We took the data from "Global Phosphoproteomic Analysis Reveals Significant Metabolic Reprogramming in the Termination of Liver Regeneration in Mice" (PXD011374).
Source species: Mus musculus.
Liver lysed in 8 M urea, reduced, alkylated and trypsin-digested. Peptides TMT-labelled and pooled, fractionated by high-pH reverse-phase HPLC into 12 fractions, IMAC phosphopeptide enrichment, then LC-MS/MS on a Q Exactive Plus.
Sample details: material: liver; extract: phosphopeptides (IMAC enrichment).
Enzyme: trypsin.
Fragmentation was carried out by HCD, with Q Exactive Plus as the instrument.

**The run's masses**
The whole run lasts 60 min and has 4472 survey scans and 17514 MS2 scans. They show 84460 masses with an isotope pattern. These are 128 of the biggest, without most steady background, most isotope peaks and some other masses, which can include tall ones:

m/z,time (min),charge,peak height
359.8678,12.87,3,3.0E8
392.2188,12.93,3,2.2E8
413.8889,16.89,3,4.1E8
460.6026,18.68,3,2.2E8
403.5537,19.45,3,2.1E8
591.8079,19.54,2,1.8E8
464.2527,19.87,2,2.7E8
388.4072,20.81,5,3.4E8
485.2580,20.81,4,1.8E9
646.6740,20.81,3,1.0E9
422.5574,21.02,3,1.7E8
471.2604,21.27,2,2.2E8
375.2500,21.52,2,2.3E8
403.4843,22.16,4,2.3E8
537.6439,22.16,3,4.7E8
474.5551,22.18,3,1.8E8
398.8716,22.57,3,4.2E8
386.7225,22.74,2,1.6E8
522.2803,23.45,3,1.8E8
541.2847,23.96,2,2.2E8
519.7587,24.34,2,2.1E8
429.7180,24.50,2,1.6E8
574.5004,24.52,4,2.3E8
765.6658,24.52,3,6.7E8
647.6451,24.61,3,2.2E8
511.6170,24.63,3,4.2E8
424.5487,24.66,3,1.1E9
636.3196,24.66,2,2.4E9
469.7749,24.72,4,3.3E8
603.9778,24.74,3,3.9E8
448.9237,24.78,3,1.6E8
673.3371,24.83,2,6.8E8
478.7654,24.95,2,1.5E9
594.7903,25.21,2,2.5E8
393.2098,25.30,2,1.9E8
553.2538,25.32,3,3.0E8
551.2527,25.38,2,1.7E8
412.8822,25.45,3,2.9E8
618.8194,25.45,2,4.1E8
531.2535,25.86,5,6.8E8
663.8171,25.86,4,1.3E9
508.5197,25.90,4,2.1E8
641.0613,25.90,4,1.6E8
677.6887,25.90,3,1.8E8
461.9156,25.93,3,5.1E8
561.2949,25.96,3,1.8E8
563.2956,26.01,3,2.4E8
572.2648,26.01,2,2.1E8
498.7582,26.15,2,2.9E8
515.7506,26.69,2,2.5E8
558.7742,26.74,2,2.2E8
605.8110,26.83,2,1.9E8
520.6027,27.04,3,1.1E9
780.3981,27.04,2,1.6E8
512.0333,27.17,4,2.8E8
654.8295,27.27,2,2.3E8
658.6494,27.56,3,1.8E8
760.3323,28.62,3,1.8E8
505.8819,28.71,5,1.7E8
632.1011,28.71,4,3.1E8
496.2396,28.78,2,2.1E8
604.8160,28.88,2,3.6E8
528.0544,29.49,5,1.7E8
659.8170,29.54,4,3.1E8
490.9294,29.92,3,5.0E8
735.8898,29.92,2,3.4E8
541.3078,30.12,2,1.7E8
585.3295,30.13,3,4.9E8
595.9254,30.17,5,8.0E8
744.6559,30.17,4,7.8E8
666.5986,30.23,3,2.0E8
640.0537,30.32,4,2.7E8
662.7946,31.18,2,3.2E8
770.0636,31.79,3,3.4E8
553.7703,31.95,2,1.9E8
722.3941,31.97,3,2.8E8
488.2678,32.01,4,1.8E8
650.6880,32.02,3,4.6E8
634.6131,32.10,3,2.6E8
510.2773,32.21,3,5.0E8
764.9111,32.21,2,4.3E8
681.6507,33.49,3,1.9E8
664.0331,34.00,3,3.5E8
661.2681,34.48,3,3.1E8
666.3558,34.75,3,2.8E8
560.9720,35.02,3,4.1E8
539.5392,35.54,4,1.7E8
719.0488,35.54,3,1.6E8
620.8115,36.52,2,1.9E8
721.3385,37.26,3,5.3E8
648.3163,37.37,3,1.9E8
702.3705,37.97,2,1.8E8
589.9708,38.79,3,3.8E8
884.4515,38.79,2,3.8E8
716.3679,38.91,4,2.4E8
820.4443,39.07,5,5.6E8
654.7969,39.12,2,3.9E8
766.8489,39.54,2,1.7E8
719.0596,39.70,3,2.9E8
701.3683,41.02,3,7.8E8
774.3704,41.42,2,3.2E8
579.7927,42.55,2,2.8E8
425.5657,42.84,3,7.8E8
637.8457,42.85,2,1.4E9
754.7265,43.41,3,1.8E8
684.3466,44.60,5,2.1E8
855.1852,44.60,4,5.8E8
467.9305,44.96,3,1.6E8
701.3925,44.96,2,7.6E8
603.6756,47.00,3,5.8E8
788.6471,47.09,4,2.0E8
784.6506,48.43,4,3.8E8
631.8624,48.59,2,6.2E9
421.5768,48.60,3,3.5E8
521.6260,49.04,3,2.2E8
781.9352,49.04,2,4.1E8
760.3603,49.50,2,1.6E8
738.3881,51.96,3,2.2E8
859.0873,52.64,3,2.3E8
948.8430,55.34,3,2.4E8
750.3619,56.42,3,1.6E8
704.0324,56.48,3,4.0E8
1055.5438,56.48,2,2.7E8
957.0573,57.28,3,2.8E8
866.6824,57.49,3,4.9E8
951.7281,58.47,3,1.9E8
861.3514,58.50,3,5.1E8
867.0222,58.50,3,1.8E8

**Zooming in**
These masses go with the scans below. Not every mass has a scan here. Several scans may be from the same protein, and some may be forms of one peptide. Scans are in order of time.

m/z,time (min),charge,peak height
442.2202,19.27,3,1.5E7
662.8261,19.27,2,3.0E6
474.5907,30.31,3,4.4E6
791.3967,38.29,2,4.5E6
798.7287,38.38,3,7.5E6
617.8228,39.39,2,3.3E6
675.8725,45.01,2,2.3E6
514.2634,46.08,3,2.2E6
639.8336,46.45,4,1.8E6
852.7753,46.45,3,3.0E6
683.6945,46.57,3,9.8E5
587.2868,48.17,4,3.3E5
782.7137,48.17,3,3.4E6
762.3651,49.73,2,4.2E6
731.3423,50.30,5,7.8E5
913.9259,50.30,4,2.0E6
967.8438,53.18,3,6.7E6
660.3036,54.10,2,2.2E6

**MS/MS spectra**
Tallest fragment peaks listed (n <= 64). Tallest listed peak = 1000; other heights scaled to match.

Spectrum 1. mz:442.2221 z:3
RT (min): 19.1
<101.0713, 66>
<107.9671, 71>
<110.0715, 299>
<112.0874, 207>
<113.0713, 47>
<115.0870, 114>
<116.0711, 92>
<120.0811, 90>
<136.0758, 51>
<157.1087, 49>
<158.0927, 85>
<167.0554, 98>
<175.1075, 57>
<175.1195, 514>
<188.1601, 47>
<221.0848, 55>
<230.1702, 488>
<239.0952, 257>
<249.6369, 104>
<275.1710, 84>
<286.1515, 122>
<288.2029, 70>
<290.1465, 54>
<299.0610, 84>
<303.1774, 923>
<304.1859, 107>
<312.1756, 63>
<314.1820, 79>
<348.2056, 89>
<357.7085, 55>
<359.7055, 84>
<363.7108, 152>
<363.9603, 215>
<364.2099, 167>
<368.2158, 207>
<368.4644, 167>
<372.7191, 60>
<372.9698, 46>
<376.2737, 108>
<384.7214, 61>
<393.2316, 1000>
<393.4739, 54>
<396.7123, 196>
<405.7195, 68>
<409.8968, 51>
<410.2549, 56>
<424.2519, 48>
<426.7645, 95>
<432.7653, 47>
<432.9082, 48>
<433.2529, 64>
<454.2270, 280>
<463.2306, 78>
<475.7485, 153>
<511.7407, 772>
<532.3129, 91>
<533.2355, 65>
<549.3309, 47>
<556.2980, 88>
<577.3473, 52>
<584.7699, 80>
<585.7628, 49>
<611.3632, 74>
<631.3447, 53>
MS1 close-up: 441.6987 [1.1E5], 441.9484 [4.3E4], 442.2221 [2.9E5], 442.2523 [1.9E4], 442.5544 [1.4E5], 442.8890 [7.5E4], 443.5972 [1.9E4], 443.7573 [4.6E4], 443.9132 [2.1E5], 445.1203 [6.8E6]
Best candidate: [+229.1629]-YRQDDDQR (firm)
Peaks accounted for: [(175.1195, "y1"), (303.1774, "y2"), (533.2355, "y4"), (393.2316, "b1"), (549.3309, "b2"), (275.1710, "b2^2+"), (396.7123, "b4^2+"), (454.2270, "b5^2+"), (511.7407, "b6^2+"), (157.1087, "y1-H2O"), (158.0927, "y1-NH3"), (286.1515, "y2-NH3"), (532.3129, "b2-NH3"), (101.0713, "immonium Q"), (112.0874, "immonium R-NH3"), (136.0758, "immonium Y"), (230.1702, "cleaved tag")]

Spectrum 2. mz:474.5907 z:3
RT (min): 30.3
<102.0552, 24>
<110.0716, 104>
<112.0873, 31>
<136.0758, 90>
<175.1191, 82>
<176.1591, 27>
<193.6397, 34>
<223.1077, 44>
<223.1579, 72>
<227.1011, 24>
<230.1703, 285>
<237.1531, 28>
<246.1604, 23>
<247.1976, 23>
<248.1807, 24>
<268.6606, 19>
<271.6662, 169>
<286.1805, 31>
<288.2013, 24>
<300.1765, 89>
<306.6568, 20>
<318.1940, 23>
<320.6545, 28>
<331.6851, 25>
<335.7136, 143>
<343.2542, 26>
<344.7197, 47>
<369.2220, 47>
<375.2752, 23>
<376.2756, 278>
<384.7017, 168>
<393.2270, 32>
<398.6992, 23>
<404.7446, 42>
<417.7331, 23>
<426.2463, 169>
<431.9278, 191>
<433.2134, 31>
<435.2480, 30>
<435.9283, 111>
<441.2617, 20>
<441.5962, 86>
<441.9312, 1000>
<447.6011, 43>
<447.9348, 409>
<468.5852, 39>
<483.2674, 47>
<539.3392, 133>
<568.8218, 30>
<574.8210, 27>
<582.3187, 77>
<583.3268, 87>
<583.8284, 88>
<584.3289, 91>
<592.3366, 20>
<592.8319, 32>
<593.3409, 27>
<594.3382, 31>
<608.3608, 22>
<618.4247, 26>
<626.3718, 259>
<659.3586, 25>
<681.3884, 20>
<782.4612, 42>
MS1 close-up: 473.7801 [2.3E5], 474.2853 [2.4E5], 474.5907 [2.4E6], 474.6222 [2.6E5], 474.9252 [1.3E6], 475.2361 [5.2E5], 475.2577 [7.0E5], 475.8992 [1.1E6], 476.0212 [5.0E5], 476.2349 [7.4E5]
Best candidate: [+229.1629]-RSS[+79.9663]GVSYK[+229.1629] (fair); or [+229.1629]-RS[+79.9663]SGVSYK[+229.1629] (speculative)
Peaks accounted for (first sequence): [(376.2756, "y1"), (539.3392, "y2"), (626.3718, "y3"), (782.4612, "y5"), (193.6397, "b1^2+"), (237.1531, "b2^2+"), (320.6545, "b3^2+"), (398.6992, "b5^2+"), (608.3608, "y3-H2O"), (426.2463, "y6-H3PO4^2+"), (271.6662, "b3-H3PO4^2+"), (300.1765, "b4-H3PO4^2+"), (393.2270, "b6-H3PO4^2+"), (433.2134, "b6-H2O^2+"), (441.9312, "precursor-H3PO4^3+"), (468.5852, "precursor-H2O^3+"), (112.0873, "immonium R-NH3"), (136.0758, "immonium Y"), (230.1703, "cleaved tag")]

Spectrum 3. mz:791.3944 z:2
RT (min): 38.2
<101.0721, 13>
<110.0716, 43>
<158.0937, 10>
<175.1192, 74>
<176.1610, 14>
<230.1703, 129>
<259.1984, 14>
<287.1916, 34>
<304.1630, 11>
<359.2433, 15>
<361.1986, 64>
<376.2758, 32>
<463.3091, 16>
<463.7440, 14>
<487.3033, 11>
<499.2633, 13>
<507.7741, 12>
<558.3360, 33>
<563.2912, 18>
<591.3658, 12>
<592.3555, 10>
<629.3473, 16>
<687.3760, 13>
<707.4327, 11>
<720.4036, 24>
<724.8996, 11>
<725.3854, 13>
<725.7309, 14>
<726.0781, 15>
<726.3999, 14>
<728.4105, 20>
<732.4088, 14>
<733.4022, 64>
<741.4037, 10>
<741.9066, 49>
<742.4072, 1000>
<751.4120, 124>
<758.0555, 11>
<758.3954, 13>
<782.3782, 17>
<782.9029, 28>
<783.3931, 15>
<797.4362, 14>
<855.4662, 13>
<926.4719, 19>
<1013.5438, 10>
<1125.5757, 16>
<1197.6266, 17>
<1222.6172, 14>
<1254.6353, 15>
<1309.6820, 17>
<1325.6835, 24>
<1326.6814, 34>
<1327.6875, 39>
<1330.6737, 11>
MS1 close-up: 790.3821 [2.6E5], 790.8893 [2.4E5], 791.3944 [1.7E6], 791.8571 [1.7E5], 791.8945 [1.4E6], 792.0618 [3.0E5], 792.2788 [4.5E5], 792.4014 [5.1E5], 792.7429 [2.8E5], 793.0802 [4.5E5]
Best candidate: [+229.1629]-GPSGTVS[+79.9663]EAQLAR (firm)
Peaks accounted for: [(175.1192, "y1"), (359.2433, "y3"), (487.3033, "y4"), (558.3360, "y5"), (687.3760, "y6"), (287.1916, "b1"), (629.3473, "b5"), (728.4105, "b6"), (158.0937, "y1-NH3"), (855.4662, "y8-H3PO4"), (1013.5438, "y10-H3PO4"), (1197.6266, "y12-H3PO4"), (797.4362, "b7-H3PO4"), (926.4719, "b8-H3PO4"), (1125.5757, "b10-H3PO4"), (1309.6820, "b12-H3PO4"), (259.1984, "a1"), (742.4072, "precursor-H3PO4^2+"), (782.3782, "precursor-H2O^2+"), (101.0721, "immonium Q"), (230.1703, "cleaved tag")]

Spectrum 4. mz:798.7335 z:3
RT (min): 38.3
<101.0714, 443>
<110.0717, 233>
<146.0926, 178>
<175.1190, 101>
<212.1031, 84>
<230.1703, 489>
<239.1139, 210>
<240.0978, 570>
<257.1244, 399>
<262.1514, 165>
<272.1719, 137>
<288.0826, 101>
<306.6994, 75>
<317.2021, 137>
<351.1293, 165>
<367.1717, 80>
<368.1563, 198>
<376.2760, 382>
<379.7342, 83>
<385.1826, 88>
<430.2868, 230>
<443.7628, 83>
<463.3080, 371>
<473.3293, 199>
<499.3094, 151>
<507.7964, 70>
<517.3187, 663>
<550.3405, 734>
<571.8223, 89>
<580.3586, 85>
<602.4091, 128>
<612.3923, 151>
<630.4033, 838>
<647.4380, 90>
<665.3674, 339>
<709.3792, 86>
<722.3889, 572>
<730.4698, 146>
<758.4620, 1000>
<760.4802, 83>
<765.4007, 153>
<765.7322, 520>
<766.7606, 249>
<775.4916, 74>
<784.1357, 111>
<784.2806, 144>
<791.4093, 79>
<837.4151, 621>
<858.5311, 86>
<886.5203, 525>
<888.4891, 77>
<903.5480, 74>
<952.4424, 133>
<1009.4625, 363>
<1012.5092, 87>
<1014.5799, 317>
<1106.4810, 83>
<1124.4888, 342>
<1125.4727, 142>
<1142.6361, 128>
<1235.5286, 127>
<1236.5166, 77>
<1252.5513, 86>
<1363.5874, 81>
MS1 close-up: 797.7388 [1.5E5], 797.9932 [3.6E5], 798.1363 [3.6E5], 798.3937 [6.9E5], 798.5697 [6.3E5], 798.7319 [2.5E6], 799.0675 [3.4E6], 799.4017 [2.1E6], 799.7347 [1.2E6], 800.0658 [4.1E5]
Best candidate: [+229.1629]-SLSLQQQQQDGDNGDSSK[+229.1629] via the M+1 peak (good)
Peaks accounted for: [(376.2760, "y1"), (463.3080, "y2"), (550.3405, "y3"), (665.3674, "y4"), (722.3889, "y5"), (317.2021, "b1"), (430.2868, "b2"), (517.3187, "b3"), (630.4033, "b4"), (758.4620, "b5"), (886.5203, "b6"), (1014.5799, "b7"), (1142.6361, "b8"), (1106.4810, "y9-NH3"), (499.3094, "b3-H2O"), (612.3923, "b4-H2O"), (602.4091, "a4"), (730.4698, "a5"), (858.5311, "a6"), (257.1244, "internal QQ"), (288.0826, "internal DGD"), (385.1826, "internal QQQ"), (101.0714, "immonium Q"), (230.1703, "cleaved tag")]

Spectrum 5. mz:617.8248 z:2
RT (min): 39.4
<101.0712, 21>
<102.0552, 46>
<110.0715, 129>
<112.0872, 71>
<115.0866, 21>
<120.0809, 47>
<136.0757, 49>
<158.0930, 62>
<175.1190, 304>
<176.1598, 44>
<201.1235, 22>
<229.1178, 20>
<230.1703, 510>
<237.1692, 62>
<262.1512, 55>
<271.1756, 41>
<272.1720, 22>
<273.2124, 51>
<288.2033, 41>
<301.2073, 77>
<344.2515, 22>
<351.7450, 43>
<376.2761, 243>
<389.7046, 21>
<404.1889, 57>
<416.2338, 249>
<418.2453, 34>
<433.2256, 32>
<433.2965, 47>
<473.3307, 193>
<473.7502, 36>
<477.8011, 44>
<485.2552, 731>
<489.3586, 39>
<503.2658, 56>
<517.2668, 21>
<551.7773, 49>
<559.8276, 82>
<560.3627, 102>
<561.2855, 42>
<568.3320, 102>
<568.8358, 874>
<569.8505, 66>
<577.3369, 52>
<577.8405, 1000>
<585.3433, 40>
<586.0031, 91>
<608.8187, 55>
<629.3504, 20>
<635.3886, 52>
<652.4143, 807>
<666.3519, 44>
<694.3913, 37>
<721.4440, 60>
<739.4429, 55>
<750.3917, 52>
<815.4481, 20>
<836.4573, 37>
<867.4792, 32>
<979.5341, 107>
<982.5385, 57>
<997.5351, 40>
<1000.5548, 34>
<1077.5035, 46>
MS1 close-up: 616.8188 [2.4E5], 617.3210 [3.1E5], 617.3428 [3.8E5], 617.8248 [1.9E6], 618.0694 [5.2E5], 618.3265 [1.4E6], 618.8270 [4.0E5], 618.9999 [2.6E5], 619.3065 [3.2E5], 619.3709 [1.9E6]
Best candidate: [+229.1629]-ADS[+79.9663]PPAVIR (good)
Peaks accounted for: [(175.1190, "y1"), (288.2033, "y2"), (652.4143, "y6"), (301.2073, "b1"), (416.2338, "b2"), (158.0930, "y1-NH3"), (271.1756, "y2-NH3"), (635.3886, "y6-NH3"), (836.4573, "y8-H3PO4"), (485.2552, "b3-H3PO4"), (750.3917, "b6-H3PO4"), (273.2124, "a1"), (568.8358, "precursor-H3PO4^2+"), (608.8187, "precursor-H2O^2+"), (112.0872, "immonium R-NH3"), (230.1703, "cleaved tag")]

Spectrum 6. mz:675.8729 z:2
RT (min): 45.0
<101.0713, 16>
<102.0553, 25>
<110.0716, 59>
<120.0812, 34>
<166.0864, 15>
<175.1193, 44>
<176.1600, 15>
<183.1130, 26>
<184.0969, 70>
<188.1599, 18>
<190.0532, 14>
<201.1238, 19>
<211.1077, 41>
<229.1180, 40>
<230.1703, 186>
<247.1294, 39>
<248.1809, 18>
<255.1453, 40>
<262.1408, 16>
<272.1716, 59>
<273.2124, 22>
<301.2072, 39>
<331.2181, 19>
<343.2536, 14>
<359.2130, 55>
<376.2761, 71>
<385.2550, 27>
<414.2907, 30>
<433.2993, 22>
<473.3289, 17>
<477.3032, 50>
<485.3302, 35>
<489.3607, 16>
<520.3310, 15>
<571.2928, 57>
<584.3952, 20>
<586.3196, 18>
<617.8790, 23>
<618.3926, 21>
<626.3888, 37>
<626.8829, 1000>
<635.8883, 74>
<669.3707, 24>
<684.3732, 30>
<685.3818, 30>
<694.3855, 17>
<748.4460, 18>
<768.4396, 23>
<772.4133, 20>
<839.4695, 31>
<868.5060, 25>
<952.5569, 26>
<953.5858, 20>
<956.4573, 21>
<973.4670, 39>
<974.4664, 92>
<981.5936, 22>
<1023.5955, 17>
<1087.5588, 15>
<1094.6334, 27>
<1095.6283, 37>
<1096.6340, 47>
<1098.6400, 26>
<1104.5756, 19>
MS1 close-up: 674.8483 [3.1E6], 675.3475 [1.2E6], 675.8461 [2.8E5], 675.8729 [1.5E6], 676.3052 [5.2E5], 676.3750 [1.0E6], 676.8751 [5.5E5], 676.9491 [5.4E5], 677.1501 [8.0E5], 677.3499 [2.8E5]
Best candidate: [+229.1629]-ALAVS[+79.9663]GGTLPR (fair); or [+229.1629]-ALAVSGGT[+79.9663]LPR (speculative)
Peaks accounted for (first sequence): [(175.1193, "y1"), (272.1716, "y2"), (385.2550, "y3"), (301.2072, "b1"), (414.2907, "b2"), (485.3302, "b3"), (584.3952, "b4"), (255.1453, "y2-NH3"), (669.3707, "y7-H3PO4"), (768.4396, "y8-H3PO4"), (839.4695, "y9-H3PO4"), (952.5569, "y10-H3PO4"), (868.5060, "b8-H3PO4"), (981.5936, "b9-H3PO4"), (273.2124, "a1"), (626.8829, "precursor-H3PO4^2+"), (230.1703, "cleaved tag")]

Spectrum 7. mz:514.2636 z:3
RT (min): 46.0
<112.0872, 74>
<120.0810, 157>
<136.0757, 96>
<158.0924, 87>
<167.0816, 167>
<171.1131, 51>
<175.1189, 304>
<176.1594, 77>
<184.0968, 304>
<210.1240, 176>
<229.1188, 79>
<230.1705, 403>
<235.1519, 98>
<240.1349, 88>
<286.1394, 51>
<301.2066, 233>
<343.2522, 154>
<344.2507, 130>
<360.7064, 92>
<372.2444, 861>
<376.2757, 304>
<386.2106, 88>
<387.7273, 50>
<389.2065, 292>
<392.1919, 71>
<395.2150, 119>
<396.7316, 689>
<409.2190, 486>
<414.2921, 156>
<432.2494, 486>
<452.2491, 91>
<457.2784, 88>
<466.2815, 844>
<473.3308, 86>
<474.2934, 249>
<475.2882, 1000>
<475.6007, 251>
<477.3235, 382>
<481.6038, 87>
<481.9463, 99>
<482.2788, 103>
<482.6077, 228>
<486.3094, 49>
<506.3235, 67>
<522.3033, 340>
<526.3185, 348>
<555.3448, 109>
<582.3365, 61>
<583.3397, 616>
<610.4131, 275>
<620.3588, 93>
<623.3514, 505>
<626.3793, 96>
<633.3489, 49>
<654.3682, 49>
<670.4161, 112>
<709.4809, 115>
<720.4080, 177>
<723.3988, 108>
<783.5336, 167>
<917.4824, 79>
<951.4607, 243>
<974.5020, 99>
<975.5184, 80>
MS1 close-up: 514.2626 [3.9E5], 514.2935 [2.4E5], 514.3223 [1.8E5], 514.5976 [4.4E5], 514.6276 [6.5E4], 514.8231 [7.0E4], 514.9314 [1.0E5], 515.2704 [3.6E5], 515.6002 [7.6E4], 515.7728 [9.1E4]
Best candidate: [+229.1629]-AAPGGAS[+79.9663]PTIFSR (firm)
Peaks accounted for: [(175.1189, "y1"), (409.2190, "y3"), (522.3033, "y4"), (623.3514, "y5"), (720.4080, "y6"), (360.7064, "y6^2+"), (301.2066, "b1"), (372.2444, "b2"), (526.3185, "b4"), (583.3397, "b5"), (158.0924, "y1-NH3"), (392.1919, "y3-NH3"), (395.2150, "y7-H3PO4^2+"), (917.4824, "y9-H3PO4"), (974.5020, "y10-H3PO4"), (723.3988, "b7-H3PO4"), (344.2507, "a2"), (555.3448, "a5"), (481.6038, "precursor-H3PO4^3+"), (112.0872, "immonium R-NH3"), (120.0810, "immonium F"), (230.1705, "cleaved tag")]

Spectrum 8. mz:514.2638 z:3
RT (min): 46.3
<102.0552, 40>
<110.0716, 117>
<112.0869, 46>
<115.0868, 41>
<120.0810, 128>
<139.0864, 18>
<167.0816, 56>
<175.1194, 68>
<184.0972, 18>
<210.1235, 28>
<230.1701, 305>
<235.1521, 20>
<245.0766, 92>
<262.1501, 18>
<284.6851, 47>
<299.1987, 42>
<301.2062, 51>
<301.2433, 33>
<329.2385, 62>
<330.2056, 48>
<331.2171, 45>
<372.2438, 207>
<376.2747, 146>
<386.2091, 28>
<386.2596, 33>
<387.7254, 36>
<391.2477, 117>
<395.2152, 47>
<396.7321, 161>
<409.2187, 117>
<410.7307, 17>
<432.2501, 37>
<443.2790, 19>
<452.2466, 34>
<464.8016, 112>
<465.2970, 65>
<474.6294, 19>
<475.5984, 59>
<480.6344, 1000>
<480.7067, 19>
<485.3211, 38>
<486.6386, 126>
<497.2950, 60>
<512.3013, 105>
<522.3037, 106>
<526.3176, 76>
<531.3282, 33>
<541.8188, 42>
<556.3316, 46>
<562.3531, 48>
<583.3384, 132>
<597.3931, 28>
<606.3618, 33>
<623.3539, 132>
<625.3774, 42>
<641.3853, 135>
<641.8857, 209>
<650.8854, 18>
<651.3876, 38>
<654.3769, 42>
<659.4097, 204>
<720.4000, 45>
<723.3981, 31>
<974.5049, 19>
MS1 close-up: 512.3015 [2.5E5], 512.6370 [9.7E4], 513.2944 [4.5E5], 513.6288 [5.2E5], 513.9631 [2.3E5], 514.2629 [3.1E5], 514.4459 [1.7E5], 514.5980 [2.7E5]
Same precursor as scan 7 and at about the same time. The peaks in common include that scan's b2, b4, b5, y1, y3, y4, y5 and y6.
Best candidate: [+229.1629]-AAPGGAS[+79.9663]PTIFSR (firm)
Peaks accounted for: [(175.1194, "y1"), (262.1501, "y2"), (409.2187, "y3"), (522.3037, "y4"), (623.3539, "y5"), (720.4000, "y6"), (301.2062, "b1"), (372.2438, "b2"), (526.3176, "b4"), (583.3384, "b5"), (654.3769, "b6"), (395.2152, "y7-H3PO4^2+"), (974.5049, "y10-H3PO4"), (723.3981, "b7-H3PO4"), (112.0869, "immonium R-NH3"), (120.0810, "immonium F"), (230.1701, "cleaved tag")]

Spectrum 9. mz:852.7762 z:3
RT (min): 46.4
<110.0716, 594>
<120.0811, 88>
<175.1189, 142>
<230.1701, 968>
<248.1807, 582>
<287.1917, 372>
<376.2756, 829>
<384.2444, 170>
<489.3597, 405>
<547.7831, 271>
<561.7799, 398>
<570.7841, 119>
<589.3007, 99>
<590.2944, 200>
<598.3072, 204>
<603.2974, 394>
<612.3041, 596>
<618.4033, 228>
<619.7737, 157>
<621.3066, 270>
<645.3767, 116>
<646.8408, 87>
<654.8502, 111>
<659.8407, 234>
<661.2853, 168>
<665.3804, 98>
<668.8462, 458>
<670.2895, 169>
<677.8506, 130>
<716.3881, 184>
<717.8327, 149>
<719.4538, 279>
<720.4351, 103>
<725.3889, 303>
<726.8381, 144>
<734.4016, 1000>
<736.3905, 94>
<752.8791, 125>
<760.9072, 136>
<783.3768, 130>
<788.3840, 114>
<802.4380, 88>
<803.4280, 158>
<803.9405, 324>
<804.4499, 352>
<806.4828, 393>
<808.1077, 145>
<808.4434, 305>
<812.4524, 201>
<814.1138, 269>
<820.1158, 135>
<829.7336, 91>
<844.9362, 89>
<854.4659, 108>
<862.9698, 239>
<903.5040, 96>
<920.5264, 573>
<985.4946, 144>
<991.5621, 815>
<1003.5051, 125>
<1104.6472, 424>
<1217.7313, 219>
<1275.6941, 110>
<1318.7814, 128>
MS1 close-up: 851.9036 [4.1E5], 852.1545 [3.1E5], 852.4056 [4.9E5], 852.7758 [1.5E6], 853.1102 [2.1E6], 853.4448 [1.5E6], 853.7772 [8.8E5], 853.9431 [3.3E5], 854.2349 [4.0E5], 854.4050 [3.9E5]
Best candidate: [+229.1629]-GPPPSS[+79.9663]PGDHTLLANSTELK[+229.1629] (good)
Peaks accounted for: [(376.2756, "y1"), (489.3597, "y2"), (618.4033, "y3"), (719.4538, "y4"), (806.4828, "y5"), (920.5264, "y6"), (991.5621, "y7"), (1104.6472, "y8"), (1217.7313, "y9"), (1318.7814, "y10"), (862.9698, "y14^2+"), (287.1917, "b1"), (384.2444, "b2"), (665.3804, "b5"), (619.7737, "b10^2+"), (726.8381, "b12^2+"), (783.3768, "b13^2+"), (903.5040, "y6-NH3"), (854.4659, "y14-NH3^2+"), (734.4016, "b6-H3PO4"), (1003.5051, "b9-H3PO4"), (570.7841, "b10-H3PO4^2+"), (621.3066, "b11-H3PO4^2+"), (677.8506, "b12-H3PO4^2+"), (717.8327, "b12-H2O^2+"), (985.4946, "b18-H3PO4^2+"), (820.1158, "precursor-H3PO4^3+"), (110.0716, "immonium H"), (230.1701, "cleaved tag")]

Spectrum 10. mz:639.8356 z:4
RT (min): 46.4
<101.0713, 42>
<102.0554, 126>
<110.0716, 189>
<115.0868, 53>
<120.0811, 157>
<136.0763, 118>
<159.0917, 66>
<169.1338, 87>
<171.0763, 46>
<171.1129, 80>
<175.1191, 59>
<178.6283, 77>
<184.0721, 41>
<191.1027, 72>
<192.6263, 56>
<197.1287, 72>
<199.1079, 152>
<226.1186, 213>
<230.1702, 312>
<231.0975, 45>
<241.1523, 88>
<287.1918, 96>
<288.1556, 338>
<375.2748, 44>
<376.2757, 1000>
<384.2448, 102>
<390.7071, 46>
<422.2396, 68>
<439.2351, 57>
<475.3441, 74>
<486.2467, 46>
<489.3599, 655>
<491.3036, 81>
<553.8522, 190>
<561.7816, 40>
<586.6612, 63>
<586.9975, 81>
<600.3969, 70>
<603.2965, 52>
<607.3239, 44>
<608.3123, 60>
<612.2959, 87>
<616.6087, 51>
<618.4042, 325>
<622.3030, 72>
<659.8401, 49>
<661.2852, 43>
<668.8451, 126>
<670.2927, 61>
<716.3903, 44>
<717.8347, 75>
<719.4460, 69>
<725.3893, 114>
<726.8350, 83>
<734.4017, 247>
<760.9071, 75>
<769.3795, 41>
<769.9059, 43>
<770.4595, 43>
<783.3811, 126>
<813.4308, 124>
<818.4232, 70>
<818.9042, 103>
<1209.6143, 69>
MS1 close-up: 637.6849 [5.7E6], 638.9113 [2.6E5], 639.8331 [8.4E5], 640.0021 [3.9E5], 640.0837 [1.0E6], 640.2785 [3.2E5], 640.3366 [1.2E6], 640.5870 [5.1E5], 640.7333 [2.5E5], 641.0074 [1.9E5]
Same neutral mass as scan 9, in a different charge state and at about the same time. Shared peaks include that scan's b1, b2, b12^2+, b13^2+, y1, y2, y3 and y4.
Best candidate: [+229.1629]-GPPPSS[+79.9663]PGDHTLLANSTELK[+229.1629] (fair); or [+229.1629]-GPPPS[+79.9663]SPGDHTLLANSTELK[+229.1629] (speculative)
Peaks accounted for (first sequence): [(376.2757, "y1"), (489.3599, "y2"), (618.4042, "y3"), (719.4460, "y4"), (287.1918, "b1"), (384.2448, "b2"), (670.2927, "b11^2+"), (726.8350, "b12^2+"), (783.3811, "b13^2+"), (818.9042, "b14^2+"), (600.3969, "y3-H2O"), (734.4017, "b6-H3PO4"), (661.2852, "b11-H2O^2+"), (717.8347, "b12-H2O^2+"), (769.9059, "b14-H3PO4^2+"), (231.0975, "internal TE"), (102.0554, "immonium E"), (110.0716, "immonium H"), (230.1702, "cleaved tag")]

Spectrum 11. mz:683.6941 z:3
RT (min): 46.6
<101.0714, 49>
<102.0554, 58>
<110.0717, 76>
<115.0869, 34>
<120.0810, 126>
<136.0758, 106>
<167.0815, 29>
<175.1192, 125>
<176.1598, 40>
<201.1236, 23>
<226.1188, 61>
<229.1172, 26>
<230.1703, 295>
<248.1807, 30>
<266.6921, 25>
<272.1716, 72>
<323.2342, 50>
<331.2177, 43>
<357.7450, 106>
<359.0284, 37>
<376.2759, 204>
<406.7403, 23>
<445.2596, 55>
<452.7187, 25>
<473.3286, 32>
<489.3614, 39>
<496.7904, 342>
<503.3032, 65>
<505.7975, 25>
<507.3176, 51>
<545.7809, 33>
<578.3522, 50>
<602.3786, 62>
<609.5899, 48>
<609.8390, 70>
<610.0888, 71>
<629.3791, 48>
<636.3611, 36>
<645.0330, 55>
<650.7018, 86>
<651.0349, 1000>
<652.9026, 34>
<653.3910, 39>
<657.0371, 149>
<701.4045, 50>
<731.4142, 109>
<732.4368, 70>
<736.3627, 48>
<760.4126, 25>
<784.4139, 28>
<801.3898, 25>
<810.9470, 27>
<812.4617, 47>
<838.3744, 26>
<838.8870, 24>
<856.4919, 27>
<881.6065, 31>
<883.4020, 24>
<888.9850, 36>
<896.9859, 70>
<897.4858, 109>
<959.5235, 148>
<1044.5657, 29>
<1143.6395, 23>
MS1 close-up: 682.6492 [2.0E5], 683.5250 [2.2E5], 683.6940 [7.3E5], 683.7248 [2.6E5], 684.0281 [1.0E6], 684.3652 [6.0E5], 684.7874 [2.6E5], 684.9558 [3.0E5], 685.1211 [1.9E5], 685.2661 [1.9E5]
Best candidate: [+229.1629]-TTAVEIDYDS[+79.9663]LK[+229.1629]R (firm)
Peaks accounted for: [(175.1192, "y1"), (266.6921, "y2^2+"), (323.2342, "y3^2+"), (812.4617, "y4"), (545.7809, "y6^2+"), (331.2177, "b1"), (503.3032, "b3"), (602.3786, "b4"), (731.4142, "b5"), (959.5235, "b7"), (357.7450, "y4-H3PO4^2+"), (496.7904, "y6-H3PO4^2+"), (760.4126, "y11-H3PO4^2+"), (810.9470, "y12-H3PO4^2+"), (888.9850, "b12-H3PO4^2+"), (651.0349, "precursor-H3PO4^3+"), (201.1236, "internal VE-CO"), (229.1172, "internal VE"), (102.0554, "immonium E"), (136.0758, "immonium Y"), (230.1703, "cleaved tag")]

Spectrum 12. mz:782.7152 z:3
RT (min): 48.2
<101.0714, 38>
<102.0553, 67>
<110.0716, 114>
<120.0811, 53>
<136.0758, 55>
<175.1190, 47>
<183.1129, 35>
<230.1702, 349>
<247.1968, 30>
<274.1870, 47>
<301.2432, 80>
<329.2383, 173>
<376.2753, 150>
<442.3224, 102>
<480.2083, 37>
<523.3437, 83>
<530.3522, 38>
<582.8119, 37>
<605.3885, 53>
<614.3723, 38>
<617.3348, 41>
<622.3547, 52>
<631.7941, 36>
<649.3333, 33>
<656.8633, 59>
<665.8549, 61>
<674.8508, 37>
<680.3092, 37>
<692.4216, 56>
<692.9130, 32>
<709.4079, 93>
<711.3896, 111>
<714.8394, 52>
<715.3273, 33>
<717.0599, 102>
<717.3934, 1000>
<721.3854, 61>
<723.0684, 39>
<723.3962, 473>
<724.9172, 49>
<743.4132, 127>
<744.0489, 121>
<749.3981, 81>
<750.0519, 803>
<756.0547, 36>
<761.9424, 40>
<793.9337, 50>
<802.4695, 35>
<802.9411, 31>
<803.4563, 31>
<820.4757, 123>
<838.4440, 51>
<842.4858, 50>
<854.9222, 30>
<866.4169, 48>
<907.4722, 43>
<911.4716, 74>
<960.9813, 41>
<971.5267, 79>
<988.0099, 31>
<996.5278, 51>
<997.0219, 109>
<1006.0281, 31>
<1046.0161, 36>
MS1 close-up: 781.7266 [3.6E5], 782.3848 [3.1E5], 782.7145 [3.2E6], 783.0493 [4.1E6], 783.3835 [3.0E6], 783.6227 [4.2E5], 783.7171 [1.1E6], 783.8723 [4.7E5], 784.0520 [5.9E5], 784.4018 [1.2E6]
Best candidate: [+229.1629]-VIYSQPS[+79.9663]TRS[+79.9663]EGEFK[+229.1629] (good)
Peaks accounted for: [(376.2753, "y1"), (523.3437, "y2"), (709.4079, "y4"), (838.4440, "y5"), (329.2383, "b1"), (442.3224, "b2"), (605.3885, "b3"), (692.4216, "b4"), (820.4757, "b5"), (907.4722, "y6-H3PO4"), (582.8119, "y8-H3PO4^2+"), (714.8394, "y10-H3PO4^2+"), (802.4695, "b5-H2O"), (803.4563, "b5-NH3"), (622.3547, "b9-H3PO4^2+"), (301.2432, "a1"), (750.0519, "precursor-H3PO4^3+"), (101.0714, "immonium Q"), (102.0553, "immonium E"), (120.0811, "immonium F"), (136.0758, "immonium Y"), (230.1702, "cleaved tag")]

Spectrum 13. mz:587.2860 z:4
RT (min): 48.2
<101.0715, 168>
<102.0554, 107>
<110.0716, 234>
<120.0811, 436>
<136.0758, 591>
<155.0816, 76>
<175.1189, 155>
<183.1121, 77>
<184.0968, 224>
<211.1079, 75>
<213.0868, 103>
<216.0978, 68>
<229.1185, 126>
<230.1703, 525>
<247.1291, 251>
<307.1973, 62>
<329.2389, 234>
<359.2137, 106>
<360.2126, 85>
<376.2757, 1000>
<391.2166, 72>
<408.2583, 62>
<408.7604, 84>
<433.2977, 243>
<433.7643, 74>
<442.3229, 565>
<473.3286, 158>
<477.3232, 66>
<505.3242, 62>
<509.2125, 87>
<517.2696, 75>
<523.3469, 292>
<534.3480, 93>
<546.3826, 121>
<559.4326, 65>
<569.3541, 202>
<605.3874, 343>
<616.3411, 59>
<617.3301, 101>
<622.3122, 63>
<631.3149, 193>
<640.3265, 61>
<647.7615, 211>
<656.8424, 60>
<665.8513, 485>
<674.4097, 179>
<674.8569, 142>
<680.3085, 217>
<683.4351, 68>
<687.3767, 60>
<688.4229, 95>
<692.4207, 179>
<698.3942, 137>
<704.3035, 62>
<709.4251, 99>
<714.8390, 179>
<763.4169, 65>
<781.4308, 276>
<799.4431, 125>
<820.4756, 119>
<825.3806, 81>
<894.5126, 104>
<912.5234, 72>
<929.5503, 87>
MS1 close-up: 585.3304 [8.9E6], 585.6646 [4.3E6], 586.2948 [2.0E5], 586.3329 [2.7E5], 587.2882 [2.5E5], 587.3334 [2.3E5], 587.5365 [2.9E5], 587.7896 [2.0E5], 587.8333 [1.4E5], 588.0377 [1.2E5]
Same neutral mass as scan 12, in a different charge state and at about the same time. The peaks in common include that scan's b1, b2, b3, b4, b5, y1 and y2.
Best candidate: [+229.1629]-VIYSQPS[+79.9663]TRS[+79.9663]EGEFK[+229.1629] (tentative); or [+229.1629]-VIYSQPST[+79.9663]RS[+79.9663]EGEFK[+229.1629] (speculative); or [+229.1629]-VIYSQPS[+79.9663]T[+79.9663]RSEGEFK[+229.1629] (speculative)
Peaks accounted for (first sequence): [(376.2757, "y1"), (523.3469, "y2"), (329.2389, "b1"), (442.3229, "b2"), (605.3874, "b3"), (692.4207, "b4"), (820.4756, "b5"), (714.8390, "y10-H3PO4^2+"), (674.4097, "b4-H2O"), (101.0715, "immonium Q"), (102.0554, "immonium E"), (120.0811, "immonium F"), (136.0758, "immonium Y"), (230.1703, "cleaved tag")]

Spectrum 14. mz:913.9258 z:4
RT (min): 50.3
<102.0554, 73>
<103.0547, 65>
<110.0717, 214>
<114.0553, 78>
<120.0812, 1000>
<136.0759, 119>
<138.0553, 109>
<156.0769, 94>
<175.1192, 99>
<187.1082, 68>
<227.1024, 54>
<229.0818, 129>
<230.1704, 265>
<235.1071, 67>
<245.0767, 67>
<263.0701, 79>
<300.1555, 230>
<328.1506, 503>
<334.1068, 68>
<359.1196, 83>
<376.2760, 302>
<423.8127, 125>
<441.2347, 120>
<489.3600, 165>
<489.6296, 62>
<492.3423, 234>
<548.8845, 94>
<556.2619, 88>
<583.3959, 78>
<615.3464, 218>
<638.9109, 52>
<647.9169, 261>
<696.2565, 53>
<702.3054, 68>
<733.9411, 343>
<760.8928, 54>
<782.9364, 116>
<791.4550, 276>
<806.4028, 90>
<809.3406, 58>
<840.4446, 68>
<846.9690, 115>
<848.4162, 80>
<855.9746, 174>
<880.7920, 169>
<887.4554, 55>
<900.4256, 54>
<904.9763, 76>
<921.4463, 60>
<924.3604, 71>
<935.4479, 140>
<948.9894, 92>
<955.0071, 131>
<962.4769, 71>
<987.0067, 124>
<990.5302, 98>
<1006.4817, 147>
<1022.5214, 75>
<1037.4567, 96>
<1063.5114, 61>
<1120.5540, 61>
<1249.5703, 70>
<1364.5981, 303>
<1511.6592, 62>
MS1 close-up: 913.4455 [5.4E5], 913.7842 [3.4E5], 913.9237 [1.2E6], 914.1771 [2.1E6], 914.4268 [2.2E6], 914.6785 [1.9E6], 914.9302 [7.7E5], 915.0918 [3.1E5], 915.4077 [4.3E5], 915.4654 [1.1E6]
Best candidate: [+42.0106]-ADVLDLHEAGGEDFAM[+15.9949]DEDGDES[+79.9663]IHK[+229.1629]LK[+229.1629] (firm)
Peaks accounted for: [(376.2760, "y1"), (489.3600, "y2"), (423.8127, "y3^2+"), (492.3423, "y4^2+"), (548.8845, "y5^2+"), (782.9364, "y9^2+"), (840.4446, "y10^2+"), (962.4769, "y12^2+"), (114.0553, "b1"), (229.0818, "b2"), (328.1506, "b3"), (441.2347, "b4"), (556.2619, "b5"), (806.4028, "b7"), (935.4479, "b8"), (1006.4817, "b9"), (1063.5114, "b10"), (1249.5703, "b12"), (1364.5981, "b13"), (1511.6592, "b14"), (583.3959, "y6-H3PO4^2+"), (647.9169, "y7-H3PO4^2+"), (733.9411, "y9-H3PO4^2+"), (791.4550, "y10-H3PO4^2+"), (855.9746, "y11-H3PO4^2+"), (987.0067, "y13-H3PO4^2+"), (1022.5214, "y14-H3PO4^2+"), (300.1555, "a3"), (245.0767, "internal ED"), (263.0701, "internal M[+15.9949]D"), (334.1068, "internal AM[+15.9949]D"), (359.1196, "internal GGED"), (102.0554, "immonium E"), (110.0717, "immonium H"), (120.0812, "immonium F"), (230.1704, "cleaved tag")]

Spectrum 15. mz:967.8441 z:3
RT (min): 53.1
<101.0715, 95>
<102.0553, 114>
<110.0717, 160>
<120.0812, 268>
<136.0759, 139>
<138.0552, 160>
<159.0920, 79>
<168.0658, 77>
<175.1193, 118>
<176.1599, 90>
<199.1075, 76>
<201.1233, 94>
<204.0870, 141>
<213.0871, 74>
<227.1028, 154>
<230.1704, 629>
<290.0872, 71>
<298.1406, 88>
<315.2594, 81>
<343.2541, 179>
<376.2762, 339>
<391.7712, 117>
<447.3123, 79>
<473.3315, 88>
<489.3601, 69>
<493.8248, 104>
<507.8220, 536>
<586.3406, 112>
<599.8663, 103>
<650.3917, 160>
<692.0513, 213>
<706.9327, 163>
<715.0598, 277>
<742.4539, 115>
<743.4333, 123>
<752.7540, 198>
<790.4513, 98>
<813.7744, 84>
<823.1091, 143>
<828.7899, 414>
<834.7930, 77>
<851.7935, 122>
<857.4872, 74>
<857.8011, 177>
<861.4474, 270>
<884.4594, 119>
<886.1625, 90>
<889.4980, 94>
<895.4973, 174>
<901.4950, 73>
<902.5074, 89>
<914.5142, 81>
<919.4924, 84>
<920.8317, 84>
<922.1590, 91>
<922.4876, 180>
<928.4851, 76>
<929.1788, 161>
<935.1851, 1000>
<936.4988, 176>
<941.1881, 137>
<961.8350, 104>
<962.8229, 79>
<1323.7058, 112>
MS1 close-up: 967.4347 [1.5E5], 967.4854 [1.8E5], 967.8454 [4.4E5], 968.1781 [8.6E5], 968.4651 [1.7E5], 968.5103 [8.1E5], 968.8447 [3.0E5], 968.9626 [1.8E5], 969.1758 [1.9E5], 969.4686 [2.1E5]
Best candidate: [+229.1629]-LNEAK[+229.1629]PSTIATSMRDSLIDS[+79.9663]LT (tentative); or [+229.1629]-LNEAK[+229.1629]PSTIATSMRDS[+79.9663]LIDSLT (speculative); or [+229.1629]-LNEAK[+229.1629]PSTIATS[+79.9663]MRDSLIDSLT (speculative); or [+229.1629]-LNEAK[+229.1629]PSTIAT[+79.9663]SMRDSLIDSLT (speculative)
Peaks accounted for (first sequence): [(343.2541, "b1"), (586.3406, "b3"), (507.8220, "b5^2+"), (599.8663, "b7^2+"), (650.3917, "b8^2+"), (706.9327, "b9^2+"), (742.4539, "b10^2+"), (102.0553, "y1-H2O"), (315.2594, "a1"), (935.1851, "precursor-H3PO4^3+"), (961.8350, "precursor-H2O^3+"), (230.1704, "cleaved tag")]

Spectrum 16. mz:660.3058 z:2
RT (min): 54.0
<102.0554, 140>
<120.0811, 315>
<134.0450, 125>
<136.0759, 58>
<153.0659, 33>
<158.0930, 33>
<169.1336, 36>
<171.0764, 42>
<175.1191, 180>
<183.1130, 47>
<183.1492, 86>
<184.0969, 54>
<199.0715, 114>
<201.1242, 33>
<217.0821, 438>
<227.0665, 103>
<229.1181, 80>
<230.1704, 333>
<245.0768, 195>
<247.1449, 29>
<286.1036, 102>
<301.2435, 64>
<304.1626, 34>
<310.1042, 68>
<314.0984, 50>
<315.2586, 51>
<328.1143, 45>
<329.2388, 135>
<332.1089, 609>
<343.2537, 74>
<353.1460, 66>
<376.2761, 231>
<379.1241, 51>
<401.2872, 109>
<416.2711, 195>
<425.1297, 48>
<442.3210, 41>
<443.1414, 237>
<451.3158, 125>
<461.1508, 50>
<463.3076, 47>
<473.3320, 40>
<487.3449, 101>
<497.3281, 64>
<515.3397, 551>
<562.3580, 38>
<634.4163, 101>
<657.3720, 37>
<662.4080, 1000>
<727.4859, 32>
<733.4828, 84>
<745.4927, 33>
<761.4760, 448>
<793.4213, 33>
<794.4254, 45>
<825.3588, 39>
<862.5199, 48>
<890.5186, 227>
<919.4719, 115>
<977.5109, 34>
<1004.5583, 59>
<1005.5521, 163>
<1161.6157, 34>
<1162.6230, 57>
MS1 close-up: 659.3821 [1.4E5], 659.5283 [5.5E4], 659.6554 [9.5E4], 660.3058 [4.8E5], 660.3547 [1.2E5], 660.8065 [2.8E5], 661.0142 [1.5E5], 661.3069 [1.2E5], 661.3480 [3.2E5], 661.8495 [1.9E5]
Best candidate: [+229.1629]-VSVFVEDT[+79.9663]D (firm)
Peaks accounted for: [(134.0450, "y1"), (329.2388, "b1"), (416.2711, "b2"), (515.3397, "b3"), (662.4080, "b4"), (761.4760, "b5"), (890.5186, "b6"), (1005.5521, "b7"), (217.0821, "y2-H3PO4"), (332.1089, "y3-H3PO4"), (461.1508, "y4-H3PO4"), (497.3281, "b3-H2O"), (301.2435, "a1"), (487.3449, "a3"), (634.4163, "a4"), (733.4828, "a5"), (862.5199, "a6"), (201.1242, "internal VE-CO"), (227.0665, "internal ED-H2O"), (229.1181, "internal VE"), (245.0768, "internal ED"), (247.1449, "internal VF"), (102.0554, "immonium E"), (120.0811, "immonium F"), (230.1704, "cleaved tag")]

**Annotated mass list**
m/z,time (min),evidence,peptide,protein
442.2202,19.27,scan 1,[+229.1629]-YRQDDDQR,Snd1
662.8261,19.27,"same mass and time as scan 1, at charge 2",[+229.1629]-YRQDDDQR,Snd1
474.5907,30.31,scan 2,[+229.1629]-RSS[+79.9663]GVSYK[+229.1629] (site uncertain),Igf2r
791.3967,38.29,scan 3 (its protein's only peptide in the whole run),[+229.1629]-GPSGTVS[+79.9663]EAQLAR,Myof (rests on one peptide)
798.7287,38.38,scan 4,[+229.1629]-SLSLQQQQQDGDNGDSSK[+229.1629] via the M+1 peak,-
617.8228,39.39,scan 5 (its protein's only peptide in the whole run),[+229.1629]-ADS[+79.9663]PPAVIR,Naca (rests on one peptide)
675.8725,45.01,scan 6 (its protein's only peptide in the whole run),[+229.1629]-ALAVS[+79.9663]GGTLPR (site uncertain),Tamalin (rests on one peptide)
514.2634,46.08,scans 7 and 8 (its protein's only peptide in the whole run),[+229.1629]-AAPGGAS[+79.9663]PTIFSR,Hint2 (rests on one peptide)
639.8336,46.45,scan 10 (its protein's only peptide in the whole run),[+229.1629]-GPPPSS[+79.9663]PGDHTLLANSTELK[+229.1629] (site uncertain),Clmn (rests on one peptide)
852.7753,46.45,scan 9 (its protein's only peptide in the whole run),[+229.1629]-GPPPSS[+79.9663]PGDHTLLANSTELK[+229.1629],Clmn (rests on one peptide)
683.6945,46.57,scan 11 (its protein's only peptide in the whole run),[+229.1629]-TTAVEIDYDS[+79.9663]LK[+229.1629]R,Fyb1 (rests on one peptide)
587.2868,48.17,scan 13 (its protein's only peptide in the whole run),[+229.1629]-VIYSQPS[+79.9663]TRS[+79.9663]EGEFK[+229.1629] (site uncertain),F11r (rests on one peptide)
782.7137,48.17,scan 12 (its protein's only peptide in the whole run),[+229.1629]-VIYSQPS[+79.9663]TRS[+79.9663]EGEFK[+229.1629],F11r (rests on one peptide)
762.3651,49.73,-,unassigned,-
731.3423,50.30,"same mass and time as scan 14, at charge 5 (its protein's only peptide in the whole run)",[+42.0106]-ADVLDLHEAGGEDFAM[+15.9949]DEDGDES[+79.9663]IHK[+229.1629]LK[+229.1629],Rbm8a (rests on one peptide)
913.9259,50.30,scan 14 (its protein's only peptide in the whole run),[+42.0106]-ADVLDLHEAGGEDFAM[+15.9949]DEDGDES[+79.9663]IHK[+229.1629]LK[+229.1629],Rbm8a (rests on one peptide)
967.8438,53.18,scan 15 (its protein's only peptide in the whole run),[+229.1629]-LNEAK[+229.1629]PSTIATSMRDSLIDS[+79.9663]LT (site uncertain),Eif6 (rests on one peptide)
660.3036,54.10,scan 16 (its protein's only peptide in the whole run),[+229.1629]-VSVFVEDT[+79.9663]D,Mpzl2 (rests on one peptide)